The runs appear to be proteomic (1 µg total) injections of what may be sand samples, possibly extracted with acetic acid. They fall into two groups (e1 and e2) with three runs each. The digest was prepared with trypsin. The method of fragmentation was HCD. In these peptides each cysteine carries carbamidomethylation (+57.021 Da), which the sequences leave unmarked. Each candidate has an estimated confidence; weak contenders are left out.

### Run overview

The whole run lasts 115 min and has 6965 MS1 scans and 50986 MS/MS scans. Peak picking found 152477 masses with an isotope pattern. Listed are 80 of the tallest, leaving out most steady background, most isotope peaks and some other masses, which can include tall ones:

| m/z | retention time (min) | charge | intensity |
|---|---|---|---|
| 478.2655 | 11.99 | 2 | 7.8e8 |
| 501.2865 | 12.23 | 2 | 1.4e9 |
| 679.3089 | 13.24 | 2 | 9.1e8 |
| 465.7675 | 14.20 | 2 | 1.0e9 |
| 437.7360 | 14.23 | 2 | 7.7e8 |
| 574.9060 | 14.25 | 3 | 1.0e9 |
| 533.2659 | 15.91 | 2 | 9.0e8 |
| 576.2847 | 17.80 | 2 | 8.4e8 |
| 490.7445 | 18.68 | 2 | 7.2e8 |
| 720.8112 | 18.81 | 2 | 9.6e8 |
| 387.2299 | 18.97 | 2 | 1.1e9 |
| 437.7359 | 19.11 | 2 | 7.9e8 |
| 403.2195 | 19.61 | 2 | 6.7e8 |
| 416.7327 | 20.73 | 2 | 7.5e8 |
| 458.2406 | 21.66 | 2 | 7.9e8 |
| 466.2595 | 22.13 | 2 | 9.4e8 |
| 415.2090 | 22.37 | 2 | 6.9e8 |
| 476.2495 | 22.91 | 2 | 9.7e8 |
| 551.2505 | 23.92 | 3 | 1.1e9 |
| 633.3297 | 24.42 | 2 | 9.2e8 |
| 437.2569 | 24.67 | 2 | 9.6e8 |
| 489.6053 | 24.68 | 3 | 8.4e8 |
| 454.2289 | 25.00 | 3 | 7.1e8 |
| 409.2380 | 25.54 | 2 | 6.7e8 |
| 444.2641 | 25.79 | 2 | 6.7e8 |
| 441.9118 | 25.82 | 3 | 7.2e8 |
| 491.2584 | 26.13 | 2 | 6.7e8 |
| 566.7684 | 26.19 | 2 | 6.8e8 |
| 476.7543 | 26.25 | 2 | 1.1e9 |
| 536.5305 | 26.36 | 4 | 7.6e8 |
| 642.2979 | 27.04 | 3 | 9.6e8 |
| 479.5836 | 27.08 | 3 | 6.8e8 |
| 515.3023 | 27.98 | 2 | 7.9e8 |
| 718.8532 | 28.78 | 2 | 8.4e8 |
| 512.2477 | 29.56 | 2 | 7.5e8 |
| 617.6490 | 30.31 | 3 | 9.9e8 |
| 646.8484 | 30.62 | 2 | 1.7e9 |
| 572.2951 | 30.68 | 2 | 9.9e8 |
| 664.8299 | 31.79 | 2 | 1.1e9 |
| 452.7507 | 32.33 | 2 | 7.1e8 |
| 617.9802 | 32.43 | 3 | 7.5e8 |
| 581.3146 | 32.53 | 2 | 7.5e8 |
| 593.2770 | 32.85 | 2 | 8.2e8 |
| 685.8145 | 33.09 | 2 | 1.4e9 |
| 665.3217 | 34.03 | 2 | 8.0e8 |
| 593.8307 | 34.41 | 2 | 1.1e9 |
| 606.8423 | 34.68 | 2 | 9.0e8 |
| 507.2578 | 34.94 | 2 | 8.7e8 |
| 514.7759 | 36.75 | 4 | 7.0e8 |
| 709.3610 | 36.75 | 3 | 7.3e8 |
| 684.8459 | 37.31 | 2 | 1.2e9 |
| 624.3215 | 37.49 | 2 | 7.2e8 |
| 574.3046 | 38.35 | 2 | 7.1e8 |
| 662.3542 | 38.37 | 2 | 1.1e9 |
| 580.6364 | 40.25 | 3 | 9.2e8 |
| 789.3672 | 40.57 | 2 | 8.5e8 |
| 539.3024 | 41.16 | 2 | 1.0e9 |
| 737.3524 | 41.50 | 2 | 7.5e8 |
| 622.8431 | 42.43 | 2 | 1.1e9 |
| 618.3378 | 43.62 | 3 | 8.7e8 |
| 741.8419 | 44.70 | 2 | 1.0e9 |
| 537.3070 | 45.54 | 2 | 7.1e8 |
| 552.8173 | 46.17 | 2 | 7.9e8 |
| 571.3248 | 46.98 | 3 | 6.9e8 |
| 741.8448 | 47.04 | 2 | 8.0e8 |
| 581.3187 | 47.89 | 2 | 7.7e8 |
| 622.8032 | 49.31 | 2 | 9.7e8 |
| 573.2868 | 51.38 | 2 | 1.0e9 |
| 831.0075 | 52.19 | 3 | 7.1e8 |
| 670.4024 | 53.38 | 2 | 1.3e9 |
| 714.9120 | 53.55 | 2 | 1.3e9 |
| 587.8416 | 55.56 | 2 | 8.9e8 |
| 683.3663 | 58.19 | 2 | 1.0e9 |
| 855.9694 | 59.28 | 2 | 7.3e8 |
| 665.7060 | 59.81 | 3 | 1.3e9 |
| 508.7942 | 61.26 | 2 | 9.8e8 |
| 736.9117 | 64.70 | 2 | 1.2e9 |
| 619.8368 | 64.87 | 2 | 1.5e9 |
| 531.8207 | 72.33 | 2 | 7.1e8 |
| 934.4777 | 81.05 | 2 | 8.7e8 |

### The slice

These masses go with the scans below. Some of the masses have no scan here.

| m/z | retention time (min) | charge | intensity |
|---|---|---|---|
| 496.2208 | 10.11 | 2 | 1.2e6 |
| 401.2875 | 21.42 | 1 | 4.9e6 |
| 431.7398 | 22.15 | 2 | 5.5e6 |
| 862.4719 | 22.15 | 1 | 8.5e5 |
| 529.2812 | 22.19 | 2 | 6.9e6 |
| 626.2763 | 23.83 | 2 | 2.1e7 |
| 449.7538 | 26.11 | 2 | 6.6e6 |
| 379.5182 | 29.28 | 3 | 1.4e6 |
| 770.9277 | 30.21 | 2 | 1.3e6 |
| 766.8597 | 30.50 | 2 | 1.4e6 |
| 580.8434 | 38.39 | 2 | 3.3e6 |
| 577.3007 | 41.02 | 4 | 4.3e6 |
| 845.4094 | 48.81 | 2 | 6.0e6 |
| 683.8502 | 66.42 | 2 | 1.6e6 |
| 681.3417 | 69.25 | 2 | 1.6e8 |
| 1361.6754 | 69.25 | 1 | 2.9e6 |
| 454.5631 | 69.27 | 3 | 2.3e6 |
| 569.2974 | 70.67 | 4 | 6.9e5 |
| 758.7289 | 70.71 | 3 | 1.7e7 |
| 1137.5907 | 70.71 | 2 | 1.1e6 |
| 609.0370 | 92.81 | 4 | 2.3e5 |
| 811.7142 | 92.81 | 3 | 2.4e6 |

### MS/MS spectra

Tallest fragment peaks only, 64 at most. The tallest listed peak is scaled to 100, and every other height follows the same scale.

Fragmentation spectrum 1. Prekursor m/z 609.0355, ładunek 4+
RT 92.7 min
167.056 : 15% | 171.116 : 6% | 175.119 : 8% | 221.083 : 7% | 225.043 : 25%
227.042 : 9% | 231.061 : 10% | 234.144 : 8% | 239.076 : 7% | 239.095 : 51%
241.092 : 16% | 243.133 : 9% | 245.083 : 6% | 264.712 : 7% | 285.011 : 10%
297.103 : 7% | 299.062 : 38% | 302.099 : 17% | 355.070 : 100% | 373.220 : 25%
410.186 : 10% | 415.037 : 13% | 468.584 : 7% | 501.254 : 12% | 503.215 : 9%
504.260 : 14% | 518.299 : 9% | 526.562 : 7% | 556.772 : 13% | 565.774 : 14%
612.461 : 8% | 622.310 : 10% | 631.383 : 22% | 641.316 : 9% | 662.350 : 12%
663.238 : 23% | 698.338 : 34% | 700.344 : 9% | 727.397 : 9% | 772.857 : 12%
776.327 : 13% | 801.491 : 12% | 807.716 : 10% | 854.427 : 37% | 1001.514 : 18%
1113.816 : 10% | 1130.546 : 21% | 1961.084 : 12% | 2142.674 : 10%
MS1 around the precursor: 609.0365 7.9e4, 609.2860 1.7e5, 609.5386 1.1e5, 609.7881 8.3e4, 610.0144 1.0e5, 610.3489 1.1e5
Peak labels: 175.12: y1, 373.22: y3, 504.26: y4, 641.32: y5, 698.34: y6, 854.43: y8, 1001.51: y9, 501.25: y9(2+), 1130.55: y10, 565.77: y10(2+), 622.31: y11(2+), 772.86: y14(2+), 503.22: b4, 663.24: b5, 776.33: b6, 556.77: y10-H2O(2+), 302.10: internal DDA
Best candidate: QWGMCLLDDAIEFGVGHMPTR
Estimated confidence: confident, 99%

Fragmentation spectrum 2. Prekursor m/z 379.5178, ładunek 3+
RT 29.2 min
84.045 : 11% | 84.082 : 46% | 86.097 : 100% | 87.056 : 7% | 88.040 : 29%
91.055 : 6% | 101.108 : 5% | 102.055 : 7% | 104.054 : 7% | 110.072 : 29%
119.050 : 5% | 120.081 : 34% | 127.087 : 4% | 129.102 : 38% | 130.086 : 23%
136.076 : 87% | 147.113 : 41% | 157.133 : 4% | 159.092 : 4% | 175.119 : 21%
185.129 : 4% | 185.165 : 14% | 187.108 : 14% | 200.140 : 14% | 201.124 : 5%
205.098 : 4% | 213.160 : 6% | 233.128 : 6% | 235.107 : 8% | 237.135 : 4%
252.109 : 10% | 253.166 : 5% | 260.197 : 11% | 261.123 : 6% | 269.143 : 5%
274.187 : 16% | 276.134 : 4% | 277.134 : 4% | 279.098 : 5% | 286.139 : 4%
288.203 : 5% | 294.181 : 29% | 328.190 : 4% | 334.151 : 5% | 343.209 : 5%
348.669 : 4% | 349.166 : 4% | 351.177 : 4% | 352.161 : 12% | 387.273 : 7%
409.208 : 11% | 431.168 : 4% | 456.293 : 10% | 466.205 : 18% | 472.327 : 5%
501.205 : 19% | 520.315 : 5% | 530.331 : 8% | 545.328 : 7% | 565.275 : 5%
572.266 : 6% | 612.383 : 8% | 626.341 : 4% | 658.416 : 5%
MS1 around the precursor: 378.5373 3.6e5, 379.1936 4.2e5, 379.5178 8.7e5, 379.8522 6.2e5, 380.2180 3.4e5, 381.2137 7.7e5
Peak labels: 147.11: y1, 294.18: y2, 409.21: y3, 572.27: y4, 352.16: b3, 466.21: b4, 565.28: b5, 129.10: y1-H2O, 130.09: y1-NH3, 334.15: b3-H2O, 88.04: a1, 187.11: a2, 237.14: internal VH, 252.11: internal HN, 279.10: internal YD, 351.18: internal VHN, 84.08: K-NH3 immonium, 87.06: N immonium, 101.11: K immonium, 110.07: H immonium, 120.08: F immonium, 136.08: Y immonium
Best candidate: DVHNVYDFK
Estimated confidence: confident, 99%

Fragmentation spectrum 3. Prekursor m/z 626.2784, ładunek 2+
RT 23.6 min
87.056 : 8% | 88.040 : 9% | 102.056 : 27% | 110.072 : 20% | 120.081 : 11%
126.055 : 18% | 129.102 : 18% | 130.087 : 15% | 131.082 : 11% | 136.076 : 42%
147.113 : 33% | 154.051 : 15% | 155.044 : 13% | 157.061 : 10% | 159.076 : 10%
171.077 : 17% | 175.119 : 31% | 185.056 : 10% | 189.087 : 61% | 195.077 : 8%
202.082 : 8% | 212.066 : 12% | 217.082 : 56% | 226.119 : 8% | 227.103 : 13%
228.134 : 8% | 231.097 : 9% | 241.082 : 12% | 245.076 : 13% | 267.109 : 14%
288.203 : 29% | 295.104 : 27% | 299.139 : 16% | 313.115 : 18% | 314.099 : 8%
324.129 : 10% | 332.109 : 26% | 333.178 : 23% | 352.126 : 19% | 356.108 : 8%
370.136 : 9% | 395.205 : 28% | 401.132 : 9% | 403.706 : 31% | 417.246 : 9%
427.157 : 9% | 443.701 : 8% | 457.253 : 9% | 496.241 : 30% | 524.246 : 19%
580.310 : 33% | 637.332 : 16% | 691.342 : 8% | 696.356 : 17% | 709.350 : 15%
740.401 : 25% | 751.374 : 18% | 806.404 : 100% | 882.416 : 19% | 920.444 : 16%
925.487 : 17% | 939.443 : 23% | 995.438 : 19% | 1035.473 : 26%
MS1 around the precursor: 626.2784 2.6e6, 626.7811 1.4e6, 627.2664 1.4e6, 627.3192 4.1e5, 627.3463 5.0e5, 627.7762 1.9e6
Peak labels: 175.12: y1, 288.20: y2, 417.25: y3, 580.31: y4, 709.35: y5, 806.40: y6, 403.71: y6(2+), 920.44: y7, 1035.47: y8, 217.08: b2, 332.11: b3, 691.34: y5-H2O, 314.10: b3-H2O, 189.09: a2, 87.06: N immonium, 88.04: D immonium, 102.06: E immonium, 136.08: Y immonium
Best candidate: SEDNPEYEIR
Estimated confidence: confident, 99%
Probably co-isolated: EEDENLEGYR, charge 2, m/z 627.27; its peaks: 395.21: y3, 524.25: y4, 637.33: y5, 751.37: y6, 995.44: y8

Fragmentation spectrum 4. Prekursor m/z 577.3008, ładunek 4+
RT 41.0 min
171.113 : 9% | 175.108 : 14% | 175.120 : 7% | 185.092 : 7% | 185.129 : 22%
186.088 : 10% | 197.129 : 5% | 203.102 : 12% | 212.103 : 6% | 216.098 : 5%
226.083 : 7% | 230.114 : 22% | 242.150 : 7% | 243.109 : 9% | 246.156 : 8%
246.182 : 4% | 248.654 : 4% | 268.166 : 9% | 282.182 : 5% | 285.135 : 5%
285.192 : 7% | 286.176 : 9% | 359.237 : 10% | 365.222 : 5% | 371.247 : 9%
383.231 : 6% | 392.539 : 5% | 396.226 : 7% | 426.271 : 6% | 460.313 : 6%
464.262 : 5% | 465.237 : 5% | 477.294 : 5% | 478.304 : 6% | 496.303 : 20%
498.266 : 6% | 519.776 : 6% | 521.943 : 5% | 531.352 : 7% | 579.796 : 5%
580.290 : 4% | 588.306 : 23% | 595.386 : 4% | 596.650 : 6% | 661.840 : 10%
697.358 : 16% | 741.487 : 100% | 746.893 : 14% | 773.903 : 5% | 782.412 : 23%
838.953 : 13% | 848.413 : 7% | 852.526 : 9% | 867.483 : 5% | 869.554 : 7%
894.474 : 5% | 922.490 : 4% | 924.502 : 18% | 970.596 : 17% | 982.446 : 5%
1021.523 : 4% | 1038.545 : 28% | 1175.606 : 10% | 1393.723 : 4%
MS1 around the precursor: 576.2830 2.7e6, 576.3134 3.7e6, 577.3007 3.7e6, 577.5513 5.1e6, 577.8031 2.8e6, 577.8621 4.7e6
Peak labels: 175.12: y1, 246.16: y2, 359.24: y3, 496.30: y4, 248.65: y4(2+), 867.48: y8, 924.50: y9, 1038.55: y10, 519.78: y10(2+), 1175.61: y11, 588.31: y11(2+), 392.54: y11(3+), 661.84: y12(2+), 1393.72: y13, 697.36: y13(2+), 465.24: y13(3+), 746.89: y14(2+), 498.27: y14(3+), 782.41: y15(2+), 521.94: y15(3+), 838.95: y16(2+), 203.10: b2, 1021.52: y10-NH3, 579.80: y11-NH3(2+), 773.90: y15-NH3(2+), 894.47: y17-NH3(2+), 185.09: b2-H2O, 175.11: a2, 171.11: internal AV, 186.09: internal NA, 216.10: internal TN, 242.15: internal QL, 243.11: internal NQ, 285.14: internal FH
Best candidate: TTNANQLAVAFHNGGSNIHIAR
Estimated confidence: confident, 99%
Probably co-isolated: ALTQPIATIVK, charge 2, m/z 577.86; its peaks: 185.13: b2, 246.18: y2, 286.18: b3, 460.31: y4, 531.35: y5, 741.49: y7, 970.60: y9

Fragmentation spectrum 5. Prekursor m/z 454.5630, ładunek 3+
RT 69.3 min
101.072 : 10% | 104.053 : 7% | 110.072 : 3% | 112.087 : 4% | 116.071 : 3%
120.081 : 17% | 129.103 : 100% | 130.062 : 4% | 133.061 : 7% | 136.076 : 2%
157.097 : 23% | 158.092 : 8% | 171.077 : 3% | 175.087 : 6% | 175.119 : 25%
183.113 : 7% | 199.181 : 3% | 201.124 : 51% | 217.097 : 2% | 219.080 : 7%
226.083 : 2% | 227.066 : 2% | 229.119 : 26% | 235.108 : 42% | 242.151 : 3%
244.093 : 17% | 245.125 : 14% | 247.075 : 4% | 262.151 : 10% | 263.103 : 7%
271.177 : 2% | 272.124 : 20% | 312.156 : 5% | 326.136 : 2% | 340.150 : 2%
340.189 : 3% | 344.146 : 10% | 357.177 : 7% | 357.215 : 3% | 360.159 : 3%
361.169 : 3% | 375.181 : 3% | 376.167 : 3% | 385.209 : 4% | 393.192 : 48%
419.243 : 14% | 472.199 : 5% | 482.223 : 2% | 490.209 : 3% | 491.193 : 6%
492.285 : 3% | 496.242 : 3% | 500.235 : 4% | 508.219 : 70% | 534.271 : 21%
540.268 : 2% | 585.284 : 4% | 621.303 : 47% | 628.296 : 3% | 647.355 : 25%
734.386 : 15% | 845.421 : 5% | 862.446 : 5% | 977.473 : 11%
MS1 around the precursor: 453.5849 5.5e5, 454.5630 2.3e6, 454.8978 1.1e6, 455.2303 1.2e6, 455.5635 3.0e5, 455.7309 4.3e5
Peak labels: 175.12: y1, 262.15: y2, 393.19: y3, 508.22: y4, 621.30: y5, 734.39: y6, 862.45: y7, 977.47: y8, 157.10: b2, 272.12: b3, 385.21: b4, 500.24: b5, 628.30: b6, 158.09: y1-NH3, 245.13: y2-NH3, 375.18: y3-H2O, 376.17: y3-NH3, 490.21: y4-H2O, 491.19: y4-NH3, 845.42: y7-NH3, 482.22: b5-H2O, 129.10: a2, 357.22: a4, 201.12: internal DL-CO, 219.08: internal MS, 229.12: internal DL, 242.15: internal QL, 244.09: internal DQ, 247.08: internal DM, 344.15: internal DLD, 357.18: internal LDQ, 360.16: internal LDM, 101.07: Q immonium, 104.05: M immonium, 112.09: R-NH3 immonium
Best candidate: GVDLDQLLDMSR
Estimated confidence: confident, 99%

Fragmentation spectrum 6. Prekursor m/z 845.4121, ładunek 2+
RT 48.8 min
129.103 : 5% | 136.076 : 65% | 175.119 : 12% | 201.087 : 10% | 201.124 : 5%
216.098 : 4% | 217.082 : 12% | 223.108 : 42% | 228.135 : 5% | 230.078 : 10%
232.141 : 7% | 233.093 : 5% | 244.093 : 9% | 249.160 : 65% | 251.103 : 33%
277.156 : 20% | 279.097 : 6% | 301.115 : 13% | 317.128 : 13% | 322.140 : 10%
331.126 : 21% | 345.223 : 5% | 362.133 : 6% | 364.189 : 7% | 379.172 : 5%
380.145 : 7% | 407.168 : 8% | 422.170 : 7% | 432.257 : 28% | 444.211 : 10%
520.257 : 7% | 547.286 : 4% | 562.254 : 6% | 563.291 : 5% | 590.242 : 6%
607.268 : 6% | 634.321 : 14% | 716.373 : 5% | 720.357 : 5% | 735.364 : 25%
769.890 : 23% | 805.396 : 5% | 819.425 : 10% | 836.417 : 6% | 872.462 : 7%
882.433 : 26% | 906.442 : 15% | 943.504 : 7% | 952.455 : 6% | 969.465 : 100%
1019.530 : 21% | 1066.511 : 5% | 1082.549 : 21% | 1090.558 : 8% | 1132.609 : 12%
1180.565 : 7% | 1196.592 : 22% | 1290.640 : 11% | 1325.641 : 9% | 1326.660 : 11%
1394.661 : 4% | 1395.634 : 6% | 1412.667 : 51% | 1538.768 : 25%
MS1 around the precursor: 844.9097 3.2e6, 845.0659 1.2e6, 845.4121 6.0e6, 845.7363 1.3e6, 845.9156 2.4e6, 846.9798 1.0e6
Peak labels: 175.12: y1, 232.14: y2, 345.22: y3, 432.26: y4, 547.29: y5, 634.32: y6, 735.36: y7, 882.43: y8, 969.47: y9, 1082.55: y10, 1196.59: y11, 1325.64: y12, 1412.67: y13, 277.16: b2, 364.19: b3, 607.27: b5, 720.36: b6, 1394.66: y13-H2O, 1395.63: y13-NH3, 590.24: b5-NH3, 249.16: a2, 201.12: internal IS, 216.10: internal EN-CO, 217.08: internal SE, 228.14: internal NI, 244.09: internal EN, 331.13: internal SEN, 444.21: internal ISEN, 136.08: Y immonium
Best candidate: YISENISFTSDSIGR isolated at M+1
Estimated confidence: probable, 90%

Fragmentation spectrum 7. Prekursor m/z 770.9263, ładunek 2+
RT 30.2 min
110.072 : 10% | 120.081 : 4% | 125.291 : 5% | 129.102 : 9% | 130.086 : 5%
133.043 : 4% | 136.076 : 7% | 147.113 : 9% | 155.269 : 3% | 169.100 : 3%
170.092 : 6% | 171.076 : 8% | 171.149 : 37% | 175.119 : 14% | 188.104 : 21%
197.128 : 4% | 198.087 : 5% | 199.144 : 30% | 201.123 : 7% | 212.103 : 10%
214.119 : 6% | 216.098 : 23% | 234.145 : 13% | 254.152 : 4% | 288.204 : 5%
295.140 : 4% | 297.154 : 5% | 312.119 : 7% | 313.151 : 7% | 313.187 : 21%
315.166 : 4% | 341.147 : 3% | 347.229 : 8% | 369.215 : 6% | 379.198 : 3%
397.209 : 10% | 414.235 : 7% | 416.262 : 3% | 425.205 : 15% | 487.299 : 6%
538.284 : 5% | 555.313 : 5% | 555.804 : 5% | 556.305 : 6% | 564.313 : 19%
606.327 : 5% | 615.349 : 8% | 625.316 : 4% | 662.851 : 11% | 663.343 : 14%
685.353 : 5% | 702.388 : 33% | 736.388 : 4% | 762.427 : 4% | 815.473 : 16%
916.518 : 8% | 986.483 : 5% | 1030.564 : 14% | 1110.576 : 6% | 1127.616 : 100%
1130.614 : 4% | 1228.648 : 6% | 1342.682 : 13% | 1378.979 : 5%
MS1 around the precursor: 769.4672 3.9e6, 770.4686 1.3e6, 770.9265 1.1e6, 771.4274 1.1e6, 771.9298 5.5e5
Peak labels: 175.12: y1, 288.20: y2, 416.26: y3, 487.30: y4, 702.39: y6, 815.47: y7, 916.52: y8, 1030.56: y9, 1127.62: y10, 564.31: y10(2+), 199.14: b2, 313.19: b3, 414.24: b4, 555.80: y10-NH3(2+), 606.33: y11-NH3(2+), 662.85: y12-H2O(2+), 663.34: y12-NH3(2+), 397.21: b4-NH3, 171.15: a2, 188.10: internal NT-CO, 198.09: internal NT-H2O, 201.12: internal LS, 212.10: internal PN, 214.12: internal VN, 216.10: internal NT, 295.14: internal NTP-H2O, 297.15: internal VNT-H2O, 313.15: internal NTP, 315.17: internal VNT, 556.31: y10-NH3(2+) 13C
Best candidate: VVNTPNTLSQAQIR
Estimated confidence: confident, 99%

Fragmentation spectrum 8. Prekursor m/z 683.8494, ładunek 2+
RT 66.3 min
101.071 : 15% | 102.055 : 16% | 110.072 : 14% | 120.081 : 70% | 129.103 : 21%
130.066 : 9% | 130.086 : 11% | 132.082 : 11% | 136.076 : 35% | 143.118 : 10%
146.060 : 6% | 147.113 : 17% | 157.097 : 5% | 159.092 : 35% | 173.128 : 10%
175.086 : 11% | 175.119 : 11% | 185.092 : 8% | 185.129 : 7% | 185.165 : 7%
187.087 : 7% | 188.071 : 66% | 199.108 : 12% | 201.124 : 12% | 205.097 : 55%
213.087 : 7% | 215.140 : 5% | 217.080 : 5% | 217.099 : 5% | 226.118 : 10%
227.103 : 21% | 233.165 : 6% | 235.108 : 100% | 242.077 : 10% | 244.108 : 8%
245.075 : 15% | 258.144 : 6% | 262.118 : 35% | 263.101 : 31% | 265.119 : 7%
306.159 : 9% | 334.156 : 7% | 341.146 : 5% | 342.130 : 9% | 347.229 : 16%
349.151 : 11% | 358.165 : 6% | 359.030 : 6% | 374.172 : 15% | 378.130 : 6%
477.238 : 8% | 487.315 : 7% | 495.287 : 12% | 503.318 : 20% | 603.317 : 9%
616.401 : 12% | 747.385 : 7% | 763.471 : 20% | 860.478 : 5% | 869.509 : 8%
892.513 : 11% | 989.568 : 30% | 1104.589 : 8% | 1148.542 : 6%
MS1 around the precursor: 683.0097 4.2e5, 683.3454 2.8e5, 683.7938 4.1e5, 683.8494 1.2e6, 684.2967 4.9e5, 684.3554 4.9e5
Peak labels: 147.11: y1, 347.23: y3, 503.32: y5, 616.40: y6, 763.47: y7, 892.51: y8, 989.57: y9, 495.29: y9(2+), 1104.59: y10, 263.10: b2, 378.13: b3, 129.10: y1-H2O, 130.09: y1-NH3, 235.11: a2, 342.13: internal DPE, 374.17: internal PEF, 102.06: E immonium, 120.08: F immonium
Best candidate: DFDPEFIGVSLK
Estimated confidence: confident, 99%

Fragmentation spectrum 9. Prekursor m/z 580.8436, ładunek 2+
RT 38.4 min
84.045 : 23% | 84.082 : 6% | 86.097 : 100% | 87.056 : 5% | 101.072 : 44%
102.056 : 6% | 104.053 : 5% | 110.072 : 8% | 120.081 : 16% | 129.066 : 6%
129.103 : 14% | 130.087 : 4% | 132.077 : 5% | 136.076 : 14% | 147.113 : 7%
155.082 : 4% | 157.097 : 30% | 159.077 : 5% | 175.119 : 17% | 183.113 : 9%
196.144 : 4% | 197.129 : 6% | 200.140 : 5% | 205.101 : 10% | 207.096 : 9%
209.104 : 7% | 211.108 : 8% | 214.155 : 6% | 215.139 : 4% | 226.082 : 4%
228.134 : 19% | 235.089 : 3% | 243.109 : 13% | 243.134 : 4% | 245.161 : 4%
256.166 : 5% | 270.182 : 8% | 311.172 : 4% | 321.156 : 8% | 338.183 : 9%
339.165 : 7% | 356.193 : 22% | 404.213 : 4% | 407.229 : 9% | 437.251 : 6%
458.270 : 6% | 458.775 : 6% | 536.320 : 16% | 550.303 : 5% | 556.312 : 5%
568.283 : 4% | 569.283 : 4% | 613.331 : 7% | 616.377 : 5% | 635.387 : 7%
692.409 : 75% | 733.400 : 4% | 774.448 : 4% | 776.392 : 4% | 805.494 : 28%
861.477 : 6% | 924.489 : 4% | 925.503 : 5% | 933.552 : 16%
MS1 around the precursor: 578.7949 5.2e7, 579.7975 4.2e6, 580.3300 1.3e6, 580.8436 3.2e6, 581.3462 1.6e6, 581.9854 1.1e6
Peak labels: 175.12: y1, 338.18: y2, 437.25: y3, 536.32: y4, 635.39: y5, 692.41: y6, 805.49: y7, 933.55: y8, 228.13: b2, 356.19: b3, 321.16: y2-NH3, 211.11: b2-NH3, 339.17: b3-NH3, 200.14: a2, 129.10: internal GV-CO, 157.10: internal GV, 243.11: internal NQ, 256.17: internal GVV, 270.18: internal IGV, 84.05: Q-NH3 immonium, 86.10: L/I immonium, 87.06: N immonium, 101.07: Q immonium, 136.08: Y immonium
Best candidate: LNQIGVVVYR
Estimated confidence: confident, 99%

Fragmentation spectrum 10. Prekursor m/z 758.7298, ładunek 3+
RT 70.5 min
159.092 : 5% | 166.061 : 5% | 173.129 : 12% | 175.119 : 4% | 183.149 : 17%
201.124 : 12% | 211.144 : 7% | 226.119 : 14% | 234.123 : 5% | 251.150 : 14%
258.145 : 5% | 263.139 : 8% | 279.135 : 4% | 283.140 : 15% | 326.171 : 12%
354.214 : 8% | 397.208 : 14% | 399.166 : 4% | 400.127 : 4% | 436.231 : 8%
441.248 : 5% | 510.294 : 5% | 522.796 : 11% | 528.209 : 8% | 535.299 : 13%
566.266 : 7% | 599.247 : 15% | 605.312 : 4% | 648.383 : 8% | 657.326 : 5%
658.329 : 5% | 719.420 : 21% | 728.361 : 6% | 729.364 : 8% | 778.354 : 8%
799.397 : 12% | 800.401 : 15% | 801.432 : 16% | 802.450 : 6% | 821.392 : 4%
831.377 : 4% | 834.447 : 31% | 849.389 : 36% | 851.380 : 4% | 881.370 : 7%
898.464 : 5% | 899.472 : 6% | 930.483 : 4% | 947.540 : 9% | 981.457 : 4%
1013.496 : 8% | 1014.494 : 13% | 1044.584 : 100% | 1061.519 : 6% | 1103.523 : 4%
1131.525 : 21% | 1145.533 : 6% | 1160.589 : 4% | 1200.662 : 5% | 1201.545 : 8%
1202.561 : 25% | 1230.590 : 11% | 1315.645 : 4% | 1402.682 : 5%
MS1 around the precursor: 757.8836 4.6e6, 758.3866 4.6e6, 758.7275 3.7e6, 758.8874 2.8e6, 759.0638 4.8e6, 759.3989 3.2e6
Peak labels: 175.12: y1, 436.23: y4, 535.30: y5, 648.38: y6, 719.42: y7, 834.45: y8, 947.54: y9, 1044.58: y10, 522.80: y10(2+), 251.15: b2, 778.35: b6, 849.39: b7, 1131.53: b10, 566.27: b10(2+), 1230.59: b11, 831.38: b7-H2O, 821.39: a7, 1103.52: a10, 183.15: internal PI-CO, 211.14: internal PI, 226.12: internal PQ, 283.14: internal PQG, 326.17: internal PID, 397.21: internal PIDA, 399.17: internal PDW, 510.29: internal PIDAI, 528.21: internal PDWE, 599.25: internal PDWEA, 159.09: W immonium
Best candidate: IHPDWEAPQGVPIDAIVFGGR
Estimated confidence: confident, 99%

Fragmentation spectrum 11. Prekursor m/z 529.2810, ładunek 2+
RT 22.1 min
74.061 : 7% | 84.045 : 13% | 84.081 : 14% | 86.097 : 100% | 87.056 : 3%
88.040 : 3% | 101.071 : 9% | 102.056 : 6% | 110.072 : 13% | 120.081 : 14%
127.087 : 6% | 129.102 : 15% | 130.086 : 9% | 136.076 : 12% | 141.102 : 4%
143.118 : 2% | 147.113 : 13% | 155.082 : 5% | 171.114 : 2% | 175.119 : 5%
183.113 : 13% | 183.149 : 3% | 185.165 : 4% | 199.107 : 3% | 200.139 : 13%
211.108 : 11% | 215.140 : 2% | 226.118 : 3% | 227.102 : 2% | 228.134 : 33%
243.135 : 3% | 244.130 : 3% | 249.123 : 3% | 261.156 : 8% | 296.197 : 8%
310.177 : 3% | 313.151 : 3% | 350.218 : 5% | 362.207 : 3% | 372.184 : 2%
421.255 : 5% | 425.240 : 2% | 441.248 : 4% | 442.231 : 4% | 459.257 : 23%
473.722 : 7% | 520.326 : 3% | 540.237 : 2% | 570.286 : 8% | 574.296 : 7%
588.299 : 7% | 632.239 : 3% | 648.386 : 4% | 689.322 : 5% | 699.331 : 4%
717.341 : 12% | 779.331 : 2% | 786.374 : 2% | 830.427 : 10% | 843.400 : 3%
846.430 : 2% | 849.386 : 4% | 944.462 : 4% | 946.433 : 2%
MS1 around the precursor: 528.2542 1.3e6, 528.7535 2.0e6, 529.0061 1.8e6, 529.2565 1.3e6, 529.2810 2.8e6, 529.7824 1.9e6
Peak labels: 147.11: y1, 261.16: y2, 362.21: y3, 459.26: y4, 588.30: y5, 717.34: y6, 830.43: y7, 944.46: y8, 228.13: b2, 129.10: y1-H2O, 130.09: y1-NH3, 244.13: y2-NH3, 441.25: y4-H2O, 442.23: y4-NH3, 570.29: y5-H2O, 699.33: y6-H2O, 211.11: b2-NH3, 200.14: a2, 171.11: internal PT-CO, 199.11: internal PT, 215.14: internal IE-CO, 227.10: internal EP, 243.14: internal IE, 313.15: internal PTN, 74.06: T immonium, 84.05: E-H2O immonium, 84.08: K-NH3 immonium, 86.10: L/I immonium, 87.06: N immonium, 102.06: E immonium
Best candidate: LNIEEPTNK
Estimated confidence: confident, 99%

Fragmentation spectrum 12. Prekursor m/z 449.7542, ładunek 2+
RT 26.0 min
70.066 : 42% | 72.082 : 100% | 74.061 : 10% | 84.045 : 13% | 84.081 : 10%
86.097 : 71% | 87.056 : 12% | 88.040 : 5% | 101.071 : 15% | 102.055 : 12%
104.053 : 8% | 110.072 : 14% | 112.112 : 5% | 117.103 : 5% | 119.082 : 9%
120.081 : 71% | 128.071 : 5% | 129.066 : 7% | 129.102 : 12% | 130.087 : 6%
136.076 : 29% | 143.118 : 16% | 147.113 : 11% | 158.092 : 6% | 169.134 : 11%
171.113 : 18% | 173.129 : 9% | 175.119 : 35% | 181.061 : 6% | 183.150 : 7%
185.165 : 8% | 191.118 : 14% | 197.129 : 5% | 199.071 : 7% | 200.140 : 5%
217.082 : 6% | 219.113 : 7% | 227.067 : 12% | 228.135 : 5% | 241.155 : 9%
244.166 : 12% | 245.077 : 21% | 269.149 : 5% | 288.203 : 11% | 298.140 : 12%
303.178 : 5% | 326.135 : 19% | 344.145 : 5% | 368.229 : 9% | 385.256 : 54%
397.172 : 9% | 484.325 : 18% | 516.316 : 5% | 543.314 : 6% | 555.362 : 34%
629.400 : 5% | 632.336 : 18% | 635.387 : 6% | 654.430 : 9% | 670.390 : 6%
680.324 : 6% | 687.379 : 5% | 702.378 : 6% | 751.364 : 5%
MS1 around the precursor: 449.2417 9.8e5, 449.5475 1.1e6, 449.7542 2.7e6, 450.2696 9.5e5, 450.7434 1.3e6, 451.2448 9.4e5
Peak labels: 175.12: y1, 288.20: y2, 385.26: y3, 484.33: y4, 555.36: y5, 654.43: y6, 245.08: b2, 344.15: b3, 158.09: y1-NH3, 368.23: y3-NH3, 227.07: b2-H2O, 326.14: b3-H2O, 397.17: b4-H2O, 102.06: a1, 217.08: a2, 143.12: internal VA-CO, 169.13: internal VP-CO, 171.11: internal VA, 197.13: internal VP, 70.07: P immonium, 72.08: V immonium, 84.05: E-H2O immonium, 86.10: L/I immonium, 88.04: D immonium
Best candidate: EDVAVPIR
Estimated confidence: confident, 99%

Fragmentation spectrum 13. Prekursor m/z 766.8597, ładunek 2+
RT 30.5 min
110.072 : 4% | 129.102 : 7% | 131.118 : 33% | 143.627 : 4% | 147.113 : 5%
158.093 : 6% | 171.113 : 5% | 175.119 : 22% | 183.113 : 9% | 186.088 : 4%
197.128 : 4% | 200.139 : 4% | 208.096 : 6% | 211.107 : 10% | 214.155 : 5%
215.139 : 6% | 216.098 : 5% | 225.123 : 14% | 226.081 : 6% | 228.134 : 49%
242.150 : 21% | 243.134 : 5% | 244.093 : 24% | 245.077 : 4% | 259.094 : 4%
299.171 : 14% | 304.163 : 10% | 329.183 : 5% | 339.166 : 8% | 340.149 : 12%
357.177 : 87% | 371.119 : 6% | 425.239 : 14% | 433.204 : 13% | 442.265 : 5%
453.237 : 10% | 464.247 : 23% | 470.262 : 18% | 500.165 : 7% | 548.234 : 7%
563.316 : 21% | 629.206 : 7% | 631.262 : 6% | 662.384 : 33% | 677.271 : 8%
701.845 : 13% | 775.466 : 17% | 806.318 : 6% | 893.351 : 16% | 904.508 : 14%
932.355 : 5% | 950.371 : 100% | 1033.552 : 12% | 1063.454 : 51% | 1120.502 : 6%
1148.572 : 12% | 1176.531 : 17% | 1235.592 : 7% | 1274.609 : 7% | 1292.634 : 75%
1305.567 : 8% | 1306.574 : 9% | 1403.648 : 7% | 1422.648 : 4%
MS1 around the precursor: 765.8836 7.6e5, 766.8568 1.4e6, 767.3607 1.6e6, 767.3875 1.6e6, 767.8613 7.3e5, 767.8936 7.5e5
Peak labels: 175.12: y1, 304.16: y2, 433.20: y3, 548.23: y4, 677.27: y5, 806.32: y6, 893.35: y7, 950.37: y8, 1063.45: y9, 1176.53: y10, 228.13: b2, 357.18: b3, 470.26: b4, 158.09: y1-NH3, 932.36: y8-H2O, 211.11: b2-NH3, 339.17: b3-H2O, 340.15: b3-NH3, 453.24: b4-NH3, 200.14: a2, 329.18: a3, 442.27: a4, 171.11: internal IG, 215.14: internal EL-CO, 216.10: internal NE-CO, 225.12: internal EL-H2O, 226.08: internal NE-H2O, 243.13: internal EL, 244.09: internal NE, 245.08: internal ED, 259.09: internal EE
Best candidate: INELIGSEEDEER
Estimated confidence: confident, 99%

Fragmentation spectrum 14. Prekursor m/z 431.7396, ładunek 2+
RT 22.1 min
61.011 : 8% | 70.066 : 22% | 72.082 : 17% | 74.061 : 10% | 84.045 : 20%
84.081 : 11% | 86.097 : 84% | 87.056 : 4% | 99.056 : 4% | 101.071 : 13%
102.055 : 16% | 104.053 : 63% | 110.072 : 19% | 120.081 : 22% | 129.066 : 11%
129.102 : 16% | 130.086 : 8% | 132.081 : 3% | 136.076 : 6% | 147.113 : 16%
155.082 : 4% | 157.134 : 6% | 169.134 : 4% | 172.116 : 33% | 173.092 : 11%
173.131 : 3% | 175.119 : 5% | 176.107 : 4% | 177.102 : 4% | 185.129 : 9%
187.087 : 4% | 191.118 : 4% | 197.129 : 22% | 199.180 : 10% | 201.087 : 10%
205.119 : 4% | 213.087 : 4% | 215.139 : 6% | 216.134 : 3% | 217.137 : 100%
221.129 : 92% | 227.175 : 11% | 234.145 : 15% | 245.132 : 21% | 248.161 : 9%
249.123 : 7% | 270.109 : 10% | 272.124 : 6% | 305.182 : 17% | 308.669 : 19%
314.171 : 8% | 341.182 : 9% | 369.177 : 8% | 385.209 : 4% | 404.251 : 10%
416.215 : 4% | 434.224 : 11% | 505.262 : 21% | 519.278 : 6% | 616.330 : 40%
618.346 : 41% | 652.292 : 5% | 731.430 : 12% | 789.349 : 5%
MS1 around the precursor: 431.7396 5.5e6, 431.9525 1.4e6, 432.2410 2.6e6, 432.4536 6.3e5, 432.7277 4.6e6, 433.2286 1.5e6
Peak labels: 147.11: y1, 234.15: y2, 305.18: y3, 434.22: y4, 505.26: y5, 618.35: y6, 731.43: y7, 245.13: b2, 129.10: y1-H2O, 130.09: y1-NH3, 216.13: y2-H2O, 416.22: y4-H2O, 217.14: a2, 157.13: internal LA-CO, 173.09: internal AE-CO, 185.13: internal LA, 199.18: internal LL-CO, 201.09: internal AE, 227.18: internal LL, 272.12: internal AEA, 314.17: internal LAE, 385.21: internal LAEA, 84.05: E-H2O immonium, 84.08: K-NH3 immonium, 86.10: L/I immonium, 102.06: E immonium, 104.05: M immonium
Best candidate: MLLAEASK
Estimated confidence: confident, 99%

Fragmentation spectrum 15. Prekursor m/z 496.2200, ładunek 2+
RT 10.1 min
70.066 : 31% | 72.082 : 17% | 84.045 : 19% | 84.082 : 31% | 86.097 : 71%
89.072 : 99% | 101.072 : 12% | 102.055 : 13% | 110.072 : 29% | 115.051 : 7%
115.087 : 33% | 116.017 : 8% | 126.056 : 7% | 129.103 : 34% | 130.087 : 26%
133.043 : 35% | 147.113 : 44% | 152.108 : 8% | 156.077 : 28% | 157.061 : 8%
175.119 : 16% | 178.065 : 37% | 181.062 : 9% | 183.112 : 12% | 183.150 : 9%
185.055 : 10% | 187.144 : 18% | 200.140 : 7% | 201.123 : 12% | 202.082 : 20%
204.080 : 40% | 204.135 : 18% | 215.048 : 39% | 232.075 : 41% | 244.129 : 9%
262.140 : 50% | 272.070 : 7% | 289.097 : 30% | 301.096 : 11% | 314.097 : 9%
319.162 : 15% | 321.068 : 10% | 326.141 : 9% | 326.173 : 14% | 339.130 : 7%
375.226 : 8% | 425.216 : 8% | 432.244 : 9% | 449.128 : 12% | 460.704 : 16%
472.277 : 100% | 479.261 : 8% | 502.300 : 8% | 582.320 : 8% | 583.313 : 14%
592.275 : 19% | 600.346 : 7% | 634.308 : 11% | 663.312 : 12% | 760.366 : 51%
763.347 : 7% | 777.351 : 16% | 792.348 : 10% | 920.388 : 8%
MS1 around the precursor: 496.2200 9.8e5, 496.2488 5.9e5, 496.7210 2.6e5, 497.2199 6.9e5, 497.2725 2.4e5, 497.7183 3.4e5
Peak labels: 147.11: y1, 262.14: y2, 375.23: y3, 472.28: y4, 600.35: y5, 760.37: y6, 920.39: y7, 460.70: y7(2+), 232.08: b2, 129.10: y1-H2O, 130.09: y1-NH3, 244.13: y2-H2O, 582.32: y5-H2O, 583.31: y5-NH3, 204.08: a2, 326.17: internal PLD, 449.13: internal CCQ, 70.07: P immonium, 84.05: Q-NH3 immonium, 84.08: K-NH3 immonium, 86.10: L/I immonium, 101.07: Q immonium, 133.04: C(cam) immonium
Best candidate: ACCQPLDK
Estimated confidence: confident, 99%
Probably co-isolated: SNEACLDGK, charge 2, m/z 497.22; its peaks: 202.08: b2, 204.14: y2, 319.16: y3, 432.24: y4, 592.28: y5, 663.31: y6

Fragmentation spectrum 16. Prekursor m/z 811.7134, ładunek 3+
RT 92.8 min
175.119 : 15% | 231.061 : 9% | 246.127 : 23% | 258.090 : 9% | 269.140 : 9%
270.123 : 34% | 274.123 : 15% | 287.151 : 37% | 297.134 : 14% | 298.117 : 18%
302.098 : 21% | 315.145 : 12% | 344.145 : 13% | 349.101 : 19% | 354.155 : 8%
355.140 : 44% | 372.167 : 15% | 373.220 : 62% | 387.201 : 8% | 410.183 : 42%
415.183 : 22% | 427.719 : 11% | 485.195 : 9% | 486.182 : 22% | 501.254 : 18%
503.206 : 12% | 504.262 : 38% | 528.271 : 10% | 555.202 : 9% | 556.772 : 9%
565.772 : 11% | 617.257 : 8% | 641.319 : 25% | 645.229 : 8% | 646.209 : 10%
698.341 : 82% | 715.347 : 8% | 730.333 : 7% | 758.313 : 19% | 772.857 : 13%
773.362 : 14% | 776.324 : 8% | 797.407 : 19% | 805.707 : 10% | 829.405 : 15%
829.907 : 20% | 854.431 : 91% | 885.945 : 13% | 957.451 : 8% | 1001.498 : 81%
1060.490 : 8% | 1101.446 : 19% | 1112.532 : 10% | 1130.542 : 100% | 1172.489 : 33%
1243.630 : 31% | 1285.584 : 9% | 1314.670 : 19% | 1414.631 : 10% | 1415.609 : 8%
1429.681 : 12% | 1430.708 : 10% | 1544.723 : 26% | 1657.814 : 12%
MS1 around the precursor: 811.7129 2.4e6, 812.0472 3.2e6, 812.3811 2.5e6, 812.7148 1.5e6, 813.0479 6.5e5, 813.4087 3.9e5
The same neutral mass as scan 1, at another charge and at about the same time. Shared peaks include scan 1's y5, y6, y8, y9, y9(2+), y10, y10(2+) and y14(2+).
Peak labels: 175.12: y1, 373.22: y3, 504.26: y4, 641.32: y5, 698.34: y6, 797.41: y7, 854.43: y8, 427.72: y8(2+), 1001.50: y9, 501.25: y9(2+), 1130.54: y10, 565.77: y10(2+), 1243.63: y11, 1314.67: y12, 1429.68: y13, 715.35: y13(2+), 1544.72: y14, 772.86: y14(2+), 1657.81: y15, 829.41: y15(2+), 885.95: y16(2+), 315.15: b2, 372.17: b3, 503.21: b4, 776.32: b6, 1112.53: y10-H2O, 556.77: y10-H2O(2+), 957.45: y17-NH3(2+), 297.13: b2-H2O, 298.12: b2-NH3, 354.16: b3-H2O, 355.14: b3-NH3, 485.20: b4-H2O, 486.18: b4-NH3, 645.23: b5-H2O, 646.21: b5-NH3, 758.31: b6-H2O, 1101.45: b9-H2O, 1172.49: b10-H2O, 1285.58: b11-H2O, 1414.63: b12-H2O, 1415.61: b12-NH3, 287.15: a2, 805.71: precursor-H2O(3+), 231.06: internal DD, 246.13: internal CL-CO, 274.12: internal CL, 302.10: internal DDA, 344.15: internal LDD, 349.10: internal GMC, 415.18: internal LDDA, 773.36: y14(2+) 13C, 829.91: y15(2+) 13C
Best candidate: QWGMCLLDDAIEFGVGHMPTR
Estimated confidence: confident, 99%

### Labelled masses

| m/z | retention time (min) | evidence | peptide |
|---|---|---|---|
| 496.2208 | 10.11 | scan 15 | ACCQPLDK |
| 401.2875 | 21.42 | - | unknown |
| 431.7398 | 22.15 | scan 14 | MLLAEASK |
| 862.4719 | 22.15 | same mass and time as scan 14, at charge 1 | MLLAEASK |
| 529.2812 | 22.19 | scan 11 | LNIEEPTNK |
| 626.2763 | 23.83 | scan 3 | SEDNPEYEIR |
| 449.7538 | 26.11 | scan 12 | EDVAVPIR |
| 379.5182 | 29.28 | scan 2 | DVHNVYDFK |
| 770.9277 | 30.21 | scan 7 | VVNTPNTLSQAQIR |
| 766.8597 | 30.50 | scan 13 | INELIGSEEDEER |
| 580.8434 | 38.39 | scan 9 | LNQIGVVVYR |
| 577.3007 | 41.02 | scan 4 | TTNANQLAVAFHNGGSNIHIAR |
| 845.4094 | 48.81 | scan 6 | YISENISFTSDSIGR isolated at M+1 |
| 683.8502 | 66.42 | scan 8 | DFDPEFIGVSLK |
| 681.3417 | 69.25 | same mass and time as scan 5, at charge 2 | GVDLDQLLDMSR |
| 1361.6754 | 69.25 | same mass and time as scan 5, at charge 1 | GVDLDQLLDMSR |
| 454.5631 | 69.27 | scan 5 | GVDLDQLLDMSR |
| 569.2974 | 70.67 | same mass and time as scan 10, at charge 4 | IHPDWEAPQGVPIDAIVFGGR |
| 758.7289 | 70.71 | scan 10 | IHPDWEAPQGVPIDAIVFGGR |
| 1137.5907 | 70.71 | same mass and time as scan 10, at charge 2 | IHPDWEAPQGVPIDAIVFGGR |
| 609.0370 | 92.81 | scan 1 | QWGMCLLDDAIEFGVGHMPTR |
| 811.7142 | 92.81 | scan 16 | QWGMCLLDDAIEFGVGHMPTR |